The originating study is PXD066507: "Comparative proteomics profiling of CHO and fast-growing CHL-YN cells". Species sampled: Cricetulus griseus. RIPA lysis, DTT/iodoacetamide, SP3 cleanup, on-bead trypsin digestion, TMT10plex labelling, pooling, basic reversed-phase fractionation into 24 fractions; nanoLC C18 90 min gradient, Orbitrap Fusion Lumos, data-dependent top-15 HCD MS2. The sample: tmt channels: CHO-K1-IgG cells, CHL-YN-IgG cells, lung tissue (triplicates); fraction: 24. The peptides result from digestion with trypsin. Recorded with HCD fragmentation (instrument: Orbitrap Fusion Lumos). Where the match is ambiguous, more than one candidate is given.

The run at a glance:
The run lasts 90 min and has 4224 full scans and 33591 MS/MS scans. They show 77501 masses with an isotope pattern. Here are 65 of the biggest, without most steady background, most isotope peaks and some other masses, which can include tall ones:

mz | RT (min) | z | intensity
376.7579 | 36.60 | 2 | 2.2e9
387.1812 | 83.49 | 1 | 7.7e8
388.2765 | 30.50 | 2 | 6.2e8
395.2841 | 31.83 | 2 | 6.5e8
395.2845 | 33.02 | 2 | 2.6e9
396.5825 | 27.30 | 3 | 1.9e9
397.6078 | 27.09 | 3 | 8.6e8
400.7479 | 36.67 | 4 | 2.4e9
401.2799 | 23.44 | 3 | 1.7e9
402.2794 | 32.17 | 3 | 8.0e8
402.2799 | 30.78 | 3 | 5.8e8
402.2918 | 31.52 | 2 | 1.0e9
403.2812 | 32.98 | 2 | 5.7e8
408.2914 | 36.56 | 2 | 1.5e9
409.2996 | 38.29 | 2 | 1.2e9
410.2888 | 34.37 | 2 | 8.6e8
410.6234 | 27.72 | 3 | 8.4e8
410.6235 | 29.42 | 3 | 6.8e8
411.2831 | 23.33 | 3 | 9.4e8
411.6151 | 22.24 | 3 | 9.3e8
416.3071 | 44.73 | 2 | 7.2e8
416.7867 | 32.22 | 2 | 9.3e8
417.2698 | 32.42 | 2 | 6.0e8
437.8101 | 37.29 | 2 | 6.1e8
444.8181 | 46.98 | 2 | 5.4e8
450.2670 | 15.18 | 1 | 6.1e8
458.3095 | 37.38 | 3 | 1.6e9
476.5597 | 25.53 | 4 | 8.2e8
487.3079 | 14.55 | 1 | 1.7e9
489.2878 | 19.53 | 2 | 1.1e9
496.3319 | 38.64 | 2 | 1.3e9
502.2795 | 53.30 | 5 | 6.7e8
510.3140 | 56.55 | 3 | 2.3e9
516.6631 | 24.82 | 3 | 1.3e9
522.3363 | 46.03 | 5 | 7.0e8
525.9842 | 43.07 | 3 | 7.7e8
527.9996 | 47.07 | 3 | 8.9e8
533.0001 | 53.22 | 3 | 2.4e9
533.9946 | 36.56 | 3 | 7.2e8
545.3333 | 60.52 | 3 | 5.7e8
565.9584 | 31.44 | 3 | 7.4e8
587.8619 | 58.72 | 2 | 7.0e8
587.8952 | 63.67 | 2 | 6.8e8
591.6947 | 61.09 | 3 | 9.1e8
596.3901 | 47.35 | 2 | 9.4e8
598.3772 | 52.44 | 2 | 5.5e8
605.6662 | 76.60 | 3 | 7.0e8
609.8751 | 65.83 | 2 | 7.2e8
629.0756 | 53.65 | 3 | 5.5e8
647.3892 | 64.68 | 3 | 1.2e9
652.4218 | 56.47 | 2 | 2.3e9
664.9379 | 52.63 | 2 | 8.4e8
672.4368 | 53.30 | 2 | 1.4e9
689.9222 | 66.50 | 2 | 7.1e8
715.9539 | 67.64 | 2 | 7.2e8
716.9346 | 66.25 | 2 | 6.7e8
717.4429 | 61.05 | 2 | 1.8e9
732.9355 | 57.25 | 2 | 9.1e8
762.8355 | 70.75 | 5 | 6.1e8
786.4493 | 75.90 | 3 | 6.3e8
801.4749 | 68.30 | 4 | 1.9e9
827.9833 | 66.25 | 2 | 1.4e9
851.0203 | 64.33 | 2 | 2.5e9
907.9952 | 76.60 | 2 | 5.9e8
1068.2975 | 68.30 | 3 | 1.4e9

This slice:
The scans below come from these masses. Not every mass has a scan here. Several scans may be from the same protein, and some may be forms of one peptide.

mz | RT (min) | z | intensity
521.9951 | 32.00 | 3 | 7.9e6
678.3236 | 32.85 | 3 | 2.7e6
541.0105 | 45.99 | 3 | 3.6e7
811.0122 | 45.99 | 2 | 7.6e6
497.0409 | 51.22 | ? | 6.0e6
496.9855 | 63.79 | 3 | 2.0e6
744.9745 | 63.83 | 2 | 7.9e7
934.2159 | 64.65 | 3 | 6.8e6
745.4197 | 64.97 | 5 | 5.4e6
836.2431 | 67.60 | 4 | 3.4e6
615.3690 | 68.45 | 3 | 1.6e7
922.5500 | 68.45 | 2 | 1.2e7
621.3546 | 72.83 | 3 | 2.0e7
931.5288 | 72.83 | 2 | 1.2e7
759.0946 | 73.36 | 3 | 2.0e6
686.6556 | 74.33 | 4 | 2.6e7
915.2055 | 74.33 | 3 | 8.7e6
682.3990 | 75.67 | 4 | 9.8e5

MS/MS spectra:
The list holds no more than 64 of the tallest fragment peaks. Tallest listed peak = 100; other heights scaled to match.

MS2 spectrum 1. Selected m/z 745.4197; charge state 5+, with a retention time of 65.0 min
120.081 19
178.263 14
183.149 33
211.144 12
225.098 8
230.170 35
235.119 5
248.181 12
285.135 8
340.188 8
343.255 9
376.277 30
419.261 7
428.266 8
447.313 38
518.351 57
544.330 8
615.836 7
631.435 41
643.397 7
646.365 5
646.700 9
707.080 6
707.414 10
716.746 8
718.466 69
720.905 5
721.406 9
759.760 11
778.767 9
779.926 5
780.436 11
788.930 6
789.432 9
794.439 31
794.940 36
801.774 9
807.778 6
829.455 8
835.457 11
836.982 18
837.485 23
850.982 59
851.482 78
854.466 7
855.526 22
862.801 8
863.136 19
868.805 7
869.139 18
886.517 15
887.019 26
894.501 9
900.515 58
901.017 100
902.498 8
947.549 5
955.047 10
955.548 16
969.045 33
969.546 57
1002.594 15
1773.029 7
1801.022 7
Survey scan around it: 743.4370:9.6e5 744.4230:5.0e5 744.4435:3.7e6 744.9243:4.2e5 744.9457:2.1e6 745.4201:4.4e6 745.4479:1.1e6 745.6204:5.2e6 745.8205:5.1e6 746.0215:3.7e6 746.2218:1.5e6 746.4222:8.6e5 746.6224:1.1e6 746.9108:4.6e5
Annotation:
ion	m/z
y1 +K[+229.1629]	376.277
y2 +A	447.313
y3 +A	518.351
y4 +L	631.435
y5 +S	718.466
y6 +H	855.526
y6++	428.266
y7 +F	1002.594
y13++	788.930
b1 +[+229.1629]-L	343.255
b3 +NS	544.330
b4 +V	643.397
b9++	615.836
b11++ +PL	720.905
b12++ +F	794.439
b13++ +L	850.982
b14++ +V	900.515
b15++ +H	969.045
b15+++	646.365
y6-H2O++	419.261
y13-H2O++	779.926
int(PL-CO)	183.149
int(PL)	211.144
int(HS)	225.098
int(HP)	235.119
int(FH)	285.135
int(PIE)	340.188
immonium F	120.081
whole tag	230.170
b15+++ M+1	646.700
b11++ M+1	721.406
y13++ M+1	789.432
b12++ M+1	794.940
b13++ M+1	851.482
b14++ M+1	901.017
b15++ M+1	969.546
Possible sequences:
#1 [+229.1629]-LNSVQSSERPLFLVHPIEGSTTVFHSLAAK[+229.1629] 0.99

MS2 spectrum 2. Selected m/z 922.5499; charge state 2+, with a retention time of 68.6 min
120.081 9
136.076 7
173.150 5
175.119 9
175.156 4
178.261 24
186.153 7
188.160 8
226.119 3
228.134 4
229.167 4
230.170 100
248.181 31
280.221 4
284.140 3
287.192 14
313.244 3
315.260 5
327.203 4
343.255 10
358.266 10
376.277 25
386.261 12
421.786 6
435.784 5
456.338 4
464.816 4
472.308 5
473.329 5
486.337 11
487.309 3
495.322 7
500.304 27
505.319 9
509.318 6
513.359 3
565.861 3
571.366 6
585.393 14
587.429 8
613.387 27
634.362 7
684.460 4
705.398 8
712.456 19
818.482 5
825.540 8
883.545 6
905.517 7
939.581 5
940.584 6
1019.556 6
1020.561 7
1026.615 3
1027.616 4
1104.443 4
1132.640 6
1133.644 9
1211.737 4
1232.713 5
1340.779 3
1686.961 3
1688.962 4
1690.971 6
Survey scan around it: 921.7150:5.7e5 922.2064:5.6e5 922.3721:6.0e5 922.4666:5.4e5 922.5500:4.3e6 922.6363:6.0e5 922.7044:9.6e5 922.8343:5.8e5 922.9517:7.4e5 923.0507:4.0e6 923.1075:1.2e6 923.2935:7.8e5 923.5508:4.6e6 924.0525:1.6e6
Annotation:
ion	m/z
y1 +K[+229.1629]	376.277
y2 +E	505.319
y3 +E	634.362
y4 +A	705.398
y5 +L	818.482
y6 +S	905.517
y7 +N	1019.556
y8 +L	1132.640
b1 +[+229.1629]-G	287.192
b2 +V	386.261
b3 +N	500.304
b4 +L	613.387
b5 +V	712.456
b6 +L	825.540
b7 +N	939.581
b8 +S	1026.615
y2-H2O	487.309
a2	358.266
a3	472.308
a4	585.393
a5	684.460
int(VNL)	327.203
whole tag	230.170
y7 M+1	1020.561
b8 M+1	1027.616
Possible sequences:
#1 [+229.1629]-GVNLVLNSLAEEK[+229.1629] 0.99

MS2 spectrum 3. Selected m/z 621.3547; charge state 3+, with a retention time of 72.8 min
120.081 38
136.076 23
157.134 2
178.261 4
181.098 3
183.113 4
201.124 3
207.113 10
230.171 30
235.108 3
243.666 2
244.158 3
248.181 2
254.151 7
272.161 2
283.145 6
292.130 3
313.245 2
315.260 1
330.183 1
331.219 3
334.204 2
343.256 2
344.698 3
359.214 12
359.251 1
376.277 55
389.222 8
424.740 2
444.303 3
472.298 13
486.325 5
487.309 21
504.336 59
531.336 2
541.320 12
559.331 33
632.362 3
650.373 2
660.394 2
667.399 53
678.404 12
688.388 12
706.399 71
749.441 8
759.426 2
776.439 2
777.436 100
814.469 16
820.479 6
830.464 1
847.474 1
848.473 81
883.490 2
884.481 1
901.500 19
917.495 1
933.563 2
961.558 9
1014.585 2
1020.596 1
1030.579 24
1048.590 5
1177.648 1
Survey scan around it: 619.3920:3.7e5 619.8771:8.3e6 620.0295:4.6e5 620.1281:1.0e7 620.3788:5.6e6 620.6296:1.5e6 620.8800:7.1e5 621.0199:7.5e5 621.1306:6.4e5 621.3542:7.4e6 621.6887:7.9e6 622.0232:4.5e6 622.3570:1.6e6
Annotation:
ion	m/z
y1 +K[+229.1629]	376.277
y2 +Q	504.336
y3 +Y	667.399
y3++	334.204
y4 +F	814.469
y5 +S	901.500
y6 +L	1014.585
b1 +[+229.1629]-E	359.214
b2 +L	472.298
b3 +S	559.331
b4 +F	706.399
b5 +A	777.436
b6 +A	848.473
b7 +L	961.558
b8 +S	1048.590
y1-NH3	359.251
y2-H2O	486.325
y2-NH3	487.309
y2-NH3++	244.158
y3-NH3	650.373
y5-H2O	883.490
y5-NH3	884.481
b3-H2O	541.320
b4-H2O	688.388
b5-H2O	759.426
b6-H2O	830.464
b8-H2O	1030.579
b9-H2O	1177.648
a1	331.219
a2	444.303
a3	531.336
a4	678.404
a5	749.441
a6	820.479
a7	933.563
a8	1020.596
int(LS-H2O)	183.113
int(LS)	201.124
int(SF-CO)	207.113
int(SF)	235.108
int(ALS-H2O)	254.151
int(ALS)	272.161
int(YQ)	292.130
immonium F	120.081
immonium Y	136.076
whole tag	230.171
Possible sequences:
#1 [+229.1629]-ELSFAALSFYQK[+229.1629] 0.99

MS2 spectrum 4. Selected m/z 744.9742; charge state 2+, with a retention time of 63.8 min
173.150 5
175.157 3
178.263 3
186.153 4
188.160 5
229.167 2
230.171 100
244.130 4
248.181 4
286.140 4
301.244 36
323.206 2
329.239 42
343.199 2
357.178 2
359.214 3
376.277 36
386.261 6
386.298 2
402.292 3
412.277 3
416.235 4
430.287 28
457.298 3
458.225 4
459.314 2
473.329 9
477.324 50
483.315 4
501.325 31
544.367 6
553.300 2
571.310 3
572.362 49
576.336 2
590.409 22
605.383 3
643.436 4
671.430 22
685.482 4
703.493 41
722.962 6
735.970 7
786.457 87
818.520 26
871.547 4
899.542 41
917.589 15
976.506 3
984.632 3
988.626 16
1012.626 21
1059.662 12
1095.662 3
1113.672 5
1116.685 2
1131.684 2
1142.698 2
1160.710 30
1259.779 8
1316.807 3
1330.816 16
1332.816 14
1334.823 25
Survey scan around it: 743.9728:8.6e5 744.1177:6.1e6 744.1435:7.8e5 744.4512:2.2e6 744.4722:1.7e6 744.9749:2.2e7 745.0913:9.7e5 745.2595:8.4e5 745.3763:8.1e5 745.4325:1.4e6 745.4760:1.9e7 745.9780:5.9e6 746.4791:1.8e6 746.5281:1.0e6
Annotation:
ion	m/z
y1 +K[+229.1629]	376.277
y2 +T	477.324
y3 +I	590.409
y4 +L	703.493
y5 +D	818.520
y6 +V	917.589
y7 +A	988.626
y8 +A	1059.662
y9 +T	1160.710
b1 +[+229.1629]-V	329.239
b2 +T	430.287
b3 +A	501.325
b4 +A	572.362
b5 +V	671.430
b6 +D	786.457
b7 +L	899.542
b8 +I	1012.626
b9 +T	1113.672
y2-H2O	459.314
y4-H2O	685.482
y9-H2O	1142.698
b2-H2O	412.277
b3-H2O	483.315
b9-H2O	1095.662
a1	301.244
a2	402.292
a3	473.329
a4	544.367
a5	643.436
a7	871.547
a8	984.632
precursor-H2O++	735.970
int(TAA)	244.130
int(AVD)	286.140
int(TAAV)	343.199
int(AAVD)	357.178
whole tag	230.171
Possible sequences:
#1 [+229.1629]-VTAAVDLITK[+229.1629] 0.99

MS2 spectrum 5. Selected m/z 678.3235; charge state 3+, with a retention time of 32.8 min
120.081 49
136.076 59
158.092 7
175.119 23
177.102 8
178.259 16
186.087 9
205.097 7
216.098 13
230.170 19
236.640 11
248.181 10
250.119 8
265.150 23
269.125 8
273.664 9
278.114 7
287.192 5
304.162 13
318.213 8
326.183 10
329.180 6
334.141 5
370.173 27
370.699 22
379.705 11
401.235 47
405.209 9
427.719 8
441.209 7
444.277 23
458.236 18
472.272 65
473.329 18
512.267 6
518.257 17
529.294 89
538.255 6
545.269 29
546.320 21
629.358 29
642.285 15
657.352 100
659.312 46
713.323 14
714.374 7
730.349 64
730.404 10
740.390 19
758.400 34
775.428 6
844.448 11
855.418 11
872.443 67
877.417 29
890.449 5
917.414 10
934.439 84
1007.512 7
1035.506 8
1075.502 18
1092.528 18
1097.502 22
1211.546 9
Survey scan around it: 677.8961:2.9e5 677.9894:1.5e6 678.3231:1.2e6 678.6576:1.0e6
Annotation:
ion	m/z
y1 +R	175.119
y2 +E	304.162
b1 +[+229.1629]-G	287.192
b2 +N	401.235
b3 +A	472.272
b4 +G	529.294
b5 +Q	657.352
b6 +T	758.400
b7 +N	872.443
b8 +Y	1035.506
b9 +G	1092.528
y1-NH3	158.092
y4-CH4SO	458.236
y5-CH4SO	545.269
y6-CH4SO	659.312
y7-CH4SO	730.349
y8-CH4SO	877.417
y9-CH4SO	934.439
y10-CH4SO	1097.502
y11-CH4SO	1211.546
b4-NH3	512.267
b6-H2O	740.390
b7-NH3	855.418
b9-NH3	1075.502
a3	444.277
a5	629.358
a6	730.404
a7	844.448
a8	1007.512
int(GF-CO)	177.102
int(NA)	186.087
int(GF)	205.097
int(TN)	216.098
int(NY-CO)	250.119
int(NY)	278.114
immonium F	120.081
immonium Y	136.076
whole tag	230.170
Possible sequences:
#1 [+229.1629]-GNAGQTNYGFANSAM[+15.9949]ER 0.90

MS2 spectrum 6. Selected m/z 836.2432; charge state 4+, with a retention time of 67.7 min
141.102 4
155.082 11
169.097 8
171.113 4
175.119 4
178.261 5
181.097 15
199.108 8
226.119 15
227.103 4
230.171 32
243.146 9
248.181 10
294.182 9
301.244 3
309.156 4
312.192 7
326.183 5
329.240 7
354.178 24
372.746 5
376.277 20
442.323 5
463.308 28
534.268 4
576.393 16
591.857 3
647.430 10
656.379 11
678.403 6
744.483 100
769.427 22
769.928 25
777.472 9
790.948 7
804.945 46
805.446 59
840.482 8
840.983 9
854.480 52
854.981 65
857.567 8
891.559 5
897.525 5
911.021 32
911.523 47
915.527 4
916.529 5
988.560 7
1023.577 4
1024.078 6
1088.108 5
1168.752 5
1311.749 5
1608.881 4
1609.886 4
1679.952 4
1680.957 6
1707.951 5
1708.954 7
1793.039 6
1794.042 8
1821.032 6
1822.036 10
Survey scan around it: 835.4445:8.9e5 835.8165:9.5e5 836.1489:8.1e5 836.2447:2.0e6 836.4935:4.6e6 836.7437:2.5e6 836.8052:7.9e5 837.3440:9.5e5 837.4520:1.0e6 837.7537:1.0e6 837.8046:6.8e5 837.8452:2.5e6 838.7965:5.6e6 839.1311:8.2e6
Annotation:
ion	m/z
y1 +K[+229.1629]	376.277
y2 +S	463.308
y3 +I	576.393
y4 +A	647.430
y5 +P	744.483
y5++	372.746
y6 +I	857.567
y9 +PTL	1168.752
b1 +[+229.1629]-V	329.240
b2 +L	442.323
b8++	591.857
b9 +E	1311.749
b9++	656.379
b11++ +PE	769.427
b12 +A	1608.881
b12++	804.945
b13 +V	1707.951
b13++	854.480
b14 +L	1821.032
b14++	911.021
b17++ +PGA	1023.577
a1	301.244
a13	1679.952
a14	1793.039
int(PA-CO)	141.102
int(PG)	155.082
int(PA)	169.097
int(AV)	171.113
int(PT-H2O)	181.097
int(PT)	199.108
int(QP)	226.119
int(EP)	227.103
int(PTL-H2O)	294.182
int(PTL)	312.192
int(PGAQ)	354.178
whole tag	230.171
b11++ M+1	769.928
b12++ M+1	805.446
b13++ M+1	854.981
b14++ M+1	911.523
b17++ M+1	1024.078
b12 M+1	1609.886
a13 M+1	1680.957
b13 M+1	1708.954
a14 M+1	1794.042
b14 M+1	1822.036
Possible sequences:
#1 [+229.1629]-VLVQVREEEPEAVLPGAQPTLIPAISK[+229.1629] 0.99

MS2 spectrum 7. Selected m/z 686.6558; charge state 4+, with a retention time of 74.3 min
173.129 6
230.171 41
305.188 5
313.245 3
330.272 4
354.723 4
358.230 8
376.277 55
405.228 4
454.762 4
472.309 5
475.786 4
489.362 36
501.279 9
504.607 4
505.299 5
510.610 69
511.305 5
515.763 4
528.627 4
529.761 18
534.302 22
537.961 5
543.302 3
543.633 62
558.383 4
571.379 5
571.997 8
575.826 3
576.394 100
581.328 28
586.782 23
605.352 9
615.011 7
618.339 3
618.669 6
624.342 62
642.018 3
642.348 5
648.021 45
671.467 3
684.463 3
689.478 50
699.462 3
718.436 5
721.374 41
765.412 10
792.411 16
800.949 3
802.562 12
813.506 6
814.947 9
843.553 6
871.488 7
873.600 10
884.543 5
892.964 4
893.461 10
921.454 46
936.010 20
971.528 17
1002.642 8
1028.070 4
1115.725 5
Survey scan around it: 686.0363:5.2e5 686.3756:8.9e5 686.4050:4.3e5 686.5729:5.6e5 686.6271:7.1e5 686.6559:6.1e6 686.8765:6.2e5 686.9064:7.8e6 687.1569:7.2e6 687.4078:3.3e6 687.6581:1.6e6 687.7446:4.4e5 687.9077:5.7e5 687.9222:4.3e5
Annotation:
ion	m/z
y1 +K[+229.1629]	376.277
y2 +L	489.362
y3 +S	576.394
y4 +L	689.478
y5 +L	802.562
y6 +A	873.600
y7 +E	1002.642
y8 +L	1115.725
y11++ +NK[+229.1629]V	843.553
b1 +[+229.1629]-Q	358.230
b2 +F	505.299
b4 +TD	721.374
b5 +A	792.411
b6 +E	921.454
b7++ +H	529.761
b8++ +N	586.782
b9++ +K[+229.1629]	765.412
b9+++	510.610
b10++ +V	814.947
b10+++	543.633
b11++ +L	871.488
b11+++	581.328
b12++ +E	936.010
b12+++	624.342
b13++ +A	971.528
b13+++	648.021
b14++ +L	1028.070
y3-H2O	558.383
y4-H2O	671.467
a6	893.461
int(NK[+229.1629])	472.309
int(NK[+229.1629]V)	571.379
int(NK[+229.1629]VL)	684.463
int(K[+229.1629]VLE)	699.462
whole tag	230.171
Possible sequences:
#1 [+229.1629]-QFTDAEHNK[+229.1629]VLEALLSLK[+229.1629] 0.99

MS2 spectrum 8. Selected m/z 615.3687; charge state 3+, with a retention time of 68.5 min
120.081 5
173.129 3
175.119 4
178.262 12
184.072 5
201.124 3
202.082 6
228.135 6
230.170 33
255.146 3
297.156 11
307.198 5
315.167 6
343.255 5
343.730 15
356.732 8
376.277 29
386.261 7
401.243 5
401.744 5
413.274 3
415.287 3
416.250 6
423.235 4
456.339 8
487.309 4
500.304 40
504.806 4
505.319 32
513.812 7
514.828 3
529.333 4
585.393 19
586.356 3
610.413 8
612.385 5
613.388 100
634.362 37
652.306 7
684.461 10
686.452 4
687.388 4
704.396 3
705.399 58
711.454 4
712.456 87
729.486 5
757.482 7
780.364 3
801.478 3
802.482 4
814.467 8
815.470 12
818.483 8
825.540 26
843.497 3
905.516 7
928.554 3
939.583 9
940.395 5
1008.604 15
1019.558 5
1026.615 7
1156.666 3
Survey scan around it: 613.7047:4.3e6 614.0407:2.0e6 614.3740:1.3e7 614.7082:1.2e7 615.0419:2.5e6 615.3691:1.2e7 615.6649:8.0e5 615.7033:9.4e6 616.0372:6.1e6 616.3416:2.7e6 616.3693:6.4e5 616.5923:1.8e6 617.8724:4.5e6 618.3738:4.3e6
Same neutral mass as scan 2, in a different charge state and at about the same time. Shared peaks include that scan's b8, y1, y2, y3, y4, y5, y6 and y7.
Annotation:
ion	m/z
y1 +K[+229.1629]	376.277
y2 +E	505.319
y3 +E	634.362
y4 +A	705.399
y5 +L	818.483
y6 +S	905.516
y7 +N	1019.558
b2 +[+229.1629]-GV	386.261
b3 +N	500.304
b4 +L	613.388
b5 +V	712.456
b6 +L	825.540
b7 +N	939.583
b8 +S	1026.615
y2-H2O	487.309
y4-H2O	687.388
b8-H2O	1008.604
a4	585.393
a5	684.461
int(SL-CO)	173.129
int(NS-H2O)	184.072
int(SL)	201.124
int(NS)	202.082
int(NL)	228.135
int(LNS-H2O)	297.156
int(LNS)	315.167
whole tag	230.170
Possible sequences:
#1 [+229.1629]-GVNLVLNSLAEEK[+229.1629] 0.99

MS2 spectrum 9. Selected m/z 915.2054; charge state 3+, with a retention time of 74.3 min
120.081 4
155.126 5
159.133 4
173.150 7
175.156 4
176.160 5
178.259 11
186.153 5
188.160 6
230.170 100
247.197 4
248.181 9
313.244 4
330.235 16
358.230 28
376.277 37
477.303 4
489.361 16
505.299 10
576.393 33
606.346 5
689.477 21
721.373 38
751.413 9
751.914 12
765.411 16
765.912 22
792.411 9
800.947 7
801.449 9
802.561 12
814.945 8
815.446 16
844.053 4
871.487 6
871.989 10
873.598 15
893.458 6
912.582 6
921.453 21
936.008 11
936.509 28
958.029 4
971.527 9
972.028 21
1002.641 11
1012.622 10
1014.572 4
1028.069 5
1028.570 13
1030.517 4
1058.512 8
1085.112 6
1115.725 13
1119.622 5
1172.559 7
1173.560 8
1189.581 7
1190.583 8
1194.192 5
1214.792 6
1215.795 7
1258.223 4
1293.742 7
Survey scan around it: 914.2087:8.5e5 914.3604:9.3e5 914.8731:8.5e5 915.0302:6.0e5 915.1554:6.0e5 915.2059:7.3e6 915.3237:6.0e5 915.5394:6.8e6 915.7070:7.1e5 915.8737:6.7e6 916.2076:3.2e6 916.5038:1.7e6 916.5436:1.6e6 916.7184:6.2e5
Same neutral mass as scan 7, at another charge and at about the same time. Recurring here: that scan's y1, y2, y3, y4, y5, y6, y7 and y8.
Annotation:
ion	m/z
y1 +K[+229.1629]	376.277
y2 +L	489.361
y3 +S	576.393
y4 +L	689.477
y5 +L	802.561
y6 +A	873.598
y7 +E	1002.641
y8 +L	1115.725
y9 +V	1214.792
b1 +[+229.1629]-Q	358.230
b2 +F	505.299
b3 +T	606.346
b4 +D	721.373
b5 +A	792.411
b6 +E	921.453
b7 +H	1058.512
b8 +N	1172.559
b9++ +K[+229.1629]	765.411
b10++ +V	814.945
b11++ +L	871.487
b12++ +E	936.008
b13++ +A	971.527
b14++ +L	1028.069
b16-NH3++	1119.622
a1	330.235
a2	477.303
a6	893.458
a7	1030.517
immonium F	120.081
whole tag	230.170
b9++ M+1	765.912
b10++ M+1	815.446
b11++ M+1	871.989
b8 M+1	1173.560
y9 M+1	1215.795
Possible sequences:
#1 [+229.1629]-QFTDAEHNK[+229.1629]VLEALLSLK[+229.1629] 0.99

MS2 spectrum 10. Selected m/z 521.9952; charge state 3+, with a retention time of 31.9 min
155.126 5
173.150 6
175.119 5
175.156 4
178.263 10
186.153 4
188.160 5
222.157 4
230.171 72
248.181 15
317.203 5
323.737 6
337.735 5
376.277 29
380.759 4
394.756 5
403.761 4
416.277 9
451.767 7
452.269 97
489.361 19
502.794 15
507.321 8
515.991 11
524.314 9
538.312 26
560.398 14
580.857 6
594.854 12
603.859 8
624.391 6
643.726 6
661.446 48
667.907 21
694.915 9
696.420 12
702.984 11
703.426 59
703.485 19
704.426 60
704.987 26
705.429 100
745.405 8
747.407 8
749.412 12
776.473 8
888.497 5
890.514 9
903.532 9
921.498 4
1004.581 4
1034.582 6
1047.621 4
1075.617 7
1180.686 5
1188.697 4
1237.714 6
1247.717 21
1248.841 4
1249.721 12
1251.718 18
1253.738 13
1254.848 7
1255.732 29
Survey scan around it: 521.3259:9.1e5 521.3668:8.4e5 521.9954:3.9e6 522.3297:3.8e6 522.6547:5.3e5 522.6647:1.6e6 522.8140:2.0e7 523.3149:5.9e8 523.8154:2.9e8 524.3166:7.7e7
Annotation:
ion	m/z
y1 +K[+229.1629]	376.277
y2 +L	489.361
y3 +A	560.398
y4 +T	661.446
y5 +D	776.473
y6 +N	890.514
y7++ +K[+229.1629]	624.391
b1 +[+229.1629]-S	317.203
b2++ +K[+229.1629]	337.735
b3++ +N	394.756
b4 +D	903.532
b4++	452.269
b5 +T	1004.581
b5++	502.794
b6 +A	1075.617
b6++	538.312
b7 +L	1188.697
b7++	594.854
a6	1047.621
precursor-H2O+++	515.991
whole tag	230.171
Possible sequences:
#1 [+229.1629]-SK[+229.1629]NDTALK[+229.1629] 0.99

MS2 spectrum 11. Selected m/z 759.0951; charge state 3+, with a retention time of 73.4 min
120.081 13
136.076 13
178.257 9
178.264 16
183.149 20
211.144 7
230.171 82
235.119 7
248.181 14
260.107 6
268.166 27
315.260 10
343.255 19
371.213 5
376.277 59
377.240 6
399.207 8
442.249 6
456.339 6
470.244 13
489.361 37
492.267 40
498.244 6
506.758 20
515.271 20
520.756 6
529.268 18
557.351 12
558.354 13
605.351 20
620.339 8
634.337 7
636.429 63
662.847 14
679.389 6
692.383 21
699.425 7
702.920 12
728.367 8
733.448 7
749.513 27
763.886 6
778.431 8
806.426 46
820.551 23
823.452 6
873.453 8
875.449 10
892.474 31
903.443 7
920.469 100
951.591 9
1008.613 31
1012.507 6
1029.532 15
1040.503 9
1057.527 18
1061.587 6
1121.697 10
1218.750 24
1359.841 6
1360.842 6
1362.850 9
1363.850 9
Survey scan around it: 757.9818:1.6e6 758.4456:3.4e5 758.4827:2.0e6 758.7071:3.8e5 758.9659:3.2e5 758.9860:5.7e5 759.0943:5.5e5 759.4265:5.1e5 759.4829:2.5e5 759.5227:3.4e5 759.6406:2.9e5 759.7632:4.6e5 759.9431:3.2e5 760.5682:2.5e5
Annotation:
ion	m/z
y1 +K[+229.1629]	376.277
y2 +L	489.361
y3 +F	636.429
y4 +I	749.513
y5 +A	820.551
y6 +M	951.591
y7 +G	1008.613
y8 +L	1121.697
y9 +P	1218.750
b1 +[+229.1629]-F	377.240
b2 +D	492.267
b3 +L	605.351
b4 +S	692.383
b5 +N	806.426
b6 +N	920.469
b7 +H	1057.527
b7++	529.268
b9++ +PL	634.337
b10++ +G	662.847
b11++ +M	728.367
b12++ +A	763.886
b6-NH3	903.443
b7-NH3	1040.503
b7-NH3++	520.756
a5	778.431
a6	892.474
a7	1029.532
int(PL-CO)	183.149
int(PL)	211.144
int(HP)	235.119
int(GMA)	260.107
int(PLG)	268.166
int(PLGM)	399.207
int(PLGMA)	470.244
immonium F	120.081
whole tag	230.171
Possible sequences:
#1 [+229.1629]-FDLSNNHPLGMAIFLK[+229.1629] 0.99

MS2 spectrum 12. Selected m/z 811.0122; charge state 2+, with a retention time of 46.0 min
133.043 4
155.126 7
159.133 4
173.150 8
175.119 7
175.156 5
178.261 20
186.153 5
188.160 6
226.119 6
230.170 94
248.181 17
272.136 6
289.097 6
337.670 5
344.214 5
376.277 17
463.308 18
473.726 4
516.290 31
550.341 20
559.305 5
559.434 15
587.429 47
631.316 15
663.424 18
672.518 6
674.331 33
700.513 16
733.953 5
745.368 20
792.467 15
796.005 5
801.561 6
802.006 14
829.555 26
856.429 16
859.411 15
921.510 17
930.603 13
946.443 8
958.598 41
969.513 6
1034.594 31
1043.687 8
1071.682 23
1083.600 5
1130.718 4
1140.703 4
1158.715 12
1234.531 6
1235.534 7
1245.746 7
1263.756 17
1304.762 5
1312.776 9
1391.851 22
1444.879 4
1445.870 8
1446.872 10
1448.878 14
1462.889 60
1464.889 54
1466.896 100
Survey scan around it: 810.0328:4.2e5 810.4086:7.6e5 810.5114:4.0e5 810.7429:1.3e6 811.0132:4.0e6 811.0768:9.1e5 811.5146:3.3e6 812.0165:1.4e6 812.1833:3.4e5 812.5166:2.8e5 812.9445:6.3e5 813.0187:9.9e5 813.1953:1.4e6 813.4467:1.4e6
Annotation:
ion	m/z
y1 +K[+229.1629]	376.277
y2 +S	463.308
y3 +S	550.341
y4 +L	663.424
y5 +E	792.467
y6 +E	921.510
y7 +L	1034.594
b1 +[+229.1629]-K[+229.1629]	587.429
b2 +L	700.513
b3 +E	829.555
b4 +E	958.598
b5 +L	1071.682
b6 +S	1158.715
b7 +S	1245.746
b6-H2O	1140.703
a1	559.434
a2	672.518
a3	801.561
a4	930.603
a5	1043.687
a6	1130.718
precursor-H2O++	802.006
whole tag	230.170
Possible sequences:
#1 [+229.1629]-K[+229.1629]LEELSSK[+229.1629] 0.99

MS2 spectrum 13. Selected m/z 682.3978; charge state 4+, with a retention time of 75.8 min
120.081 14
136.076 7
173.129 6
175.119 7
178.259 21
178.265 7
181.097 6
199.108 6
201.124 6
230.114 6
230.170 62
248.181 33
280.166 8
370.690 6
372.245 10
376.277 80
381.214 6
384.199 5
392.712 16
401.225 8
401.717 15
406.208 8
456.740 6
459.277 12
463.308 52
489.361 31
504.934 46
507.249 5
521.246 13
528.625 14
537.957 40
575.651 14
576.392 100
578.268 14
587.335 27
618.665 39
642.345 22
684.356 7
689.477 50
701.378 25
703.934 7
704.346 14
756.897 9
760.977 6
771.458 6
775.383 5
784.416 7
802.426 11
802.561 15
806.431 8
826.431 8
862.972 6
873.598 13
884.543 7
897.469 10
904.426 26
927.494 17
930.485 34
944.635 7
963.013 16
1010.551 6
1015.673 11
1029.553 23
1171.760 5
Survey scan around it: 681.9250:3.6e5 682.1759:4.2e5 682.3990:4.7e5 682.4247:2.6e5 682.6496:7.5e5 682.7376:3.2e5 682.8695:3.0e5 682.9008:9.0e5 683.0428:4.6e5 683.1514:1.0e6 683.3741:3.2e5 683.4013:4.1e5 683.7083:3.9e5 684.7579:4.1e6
Compared with scan 7, the neutral mass is about 17.03 Da lighter. Shared peaks include that scan's y1, y2, y3, y4, y5 and y6. Moved by the same mass, divided by the ion's charge: that scan's b4 to 704.346, b5 to 775.383, b6 to 904.426, b7++ to 521.246, b8++ to 578.268.
Annotation:
ion	m/z
y1 +K[+229.1629]	376.277
y2 +L	489.361
y3 +S	576.392
y4 +L	689.477
y5 +L	802.561
y6 +A	873.598
b4	704.346
b5 +A	775.383
b6 +E	904.426
b7++ +H	521.246
b8++ +N	578.268
b9++ +K[+229.1629]	756.897
b9+++	504.934
b10++ +V	806.431
b10+++	537.957
b11++ +L	862.972
b11+++	575.651
b12++ +E	927.494
b12+++	618.665
b13++ +A	963.013
b13+++	642.345
b14-H2O++	1010.551
int(LS-CO)	173.129
int(LS)	201.124
immonium F	120.081
whole tag	230.170
Possible sequences:
#1 [+229.1629]-Q[-17.0265]FTDAEHNK[+229.1629]VLEALLSLK[+229.1629] 0.70

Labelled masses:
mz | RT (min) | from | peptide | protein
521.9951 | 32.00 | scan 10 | [+229.1629]-SK[+229.1629]NDTALK[+229.1629] | Fasn
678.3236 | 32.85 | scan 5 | [+229.1629]-GNAGQTNYGFANSAM[+15.9949]ER | Fasn
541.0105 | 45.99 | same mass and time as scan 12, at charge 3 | [+229.1629]-K[+229.1629]LEELSSK[+229.1629] | Fasn
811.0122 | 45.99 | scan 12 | [+229.1629]-K[+229.1629]LEELSSK[+229.1629] | Fasn
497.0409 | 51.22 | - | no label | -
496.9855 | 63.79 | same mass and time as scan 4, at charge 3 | [+229.1629]-VTAAVDLITK[+229.1629] | Fasn
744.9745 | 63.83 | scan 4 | [+229.1629]-VTAAVDLITK[+229.1629] | Fasn
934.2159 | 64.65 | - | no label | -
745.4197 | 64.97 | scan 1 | [+229.1629]-LNSVQSSERPLFLVHPIEGSTTVFHSLAAK[+229.1629] | Fasn
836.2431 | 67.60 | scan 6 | [+229.1629]-VLVQVREEEPEAVLPGAQPTLIPAISK[+229.1629] | Fasn
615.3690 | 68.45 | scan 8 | [+229.1629]-GVNLVLNSLAEEK[+229.1629] | Fasn
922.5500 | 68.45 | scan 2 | [+229.1629]-GVNLVLNSLAEEK[+229.1629] | Fasn
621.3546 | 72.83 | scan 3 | [+229.1629]-ELSFAALSFYQK[+229.1629] | Fasn
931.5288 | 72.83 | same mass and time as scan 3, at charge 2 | [+229.1629]-ELSFAALSFYQK[+229.1629] | Fasn
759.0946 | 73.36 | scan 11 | [+229.1629]-FDLSNNHPLGMAIFLK[+229.1629] | Fasn
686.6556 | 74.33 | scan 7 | [+229.1629]-QFTDAEHNK[+229.1629]VLEALLSLK[+229.1629] | Fasn
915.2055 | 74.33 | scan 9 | [+229.1629]-QFTDAEHNK[+229.1629]VLEALLSLK[+229.1629] | Fasn
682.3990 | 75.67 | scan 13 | [+229.1629]-Q[-17.0265]FTDAEHNK[+229.1629]VLEALLSLK[+229.1629] (uncertain) | Fasn, if the peptide is right

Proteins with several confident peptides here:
- Scans 1, 2, 3, 4, 5, 6, 7, 8, 9, 10, 11 and 12: 10 peptides of Fatty acid synthase (Fasn, G3GXD7). These scans cover residues 1732-1744, 1764-1779, 1844-1870, 2019-2035, 2179-2186, 2198-2205, 2226-2255, 2366-2383, 2389-2398 and 2407-2418 of its 2503 residues. Scan 13 may belong here too.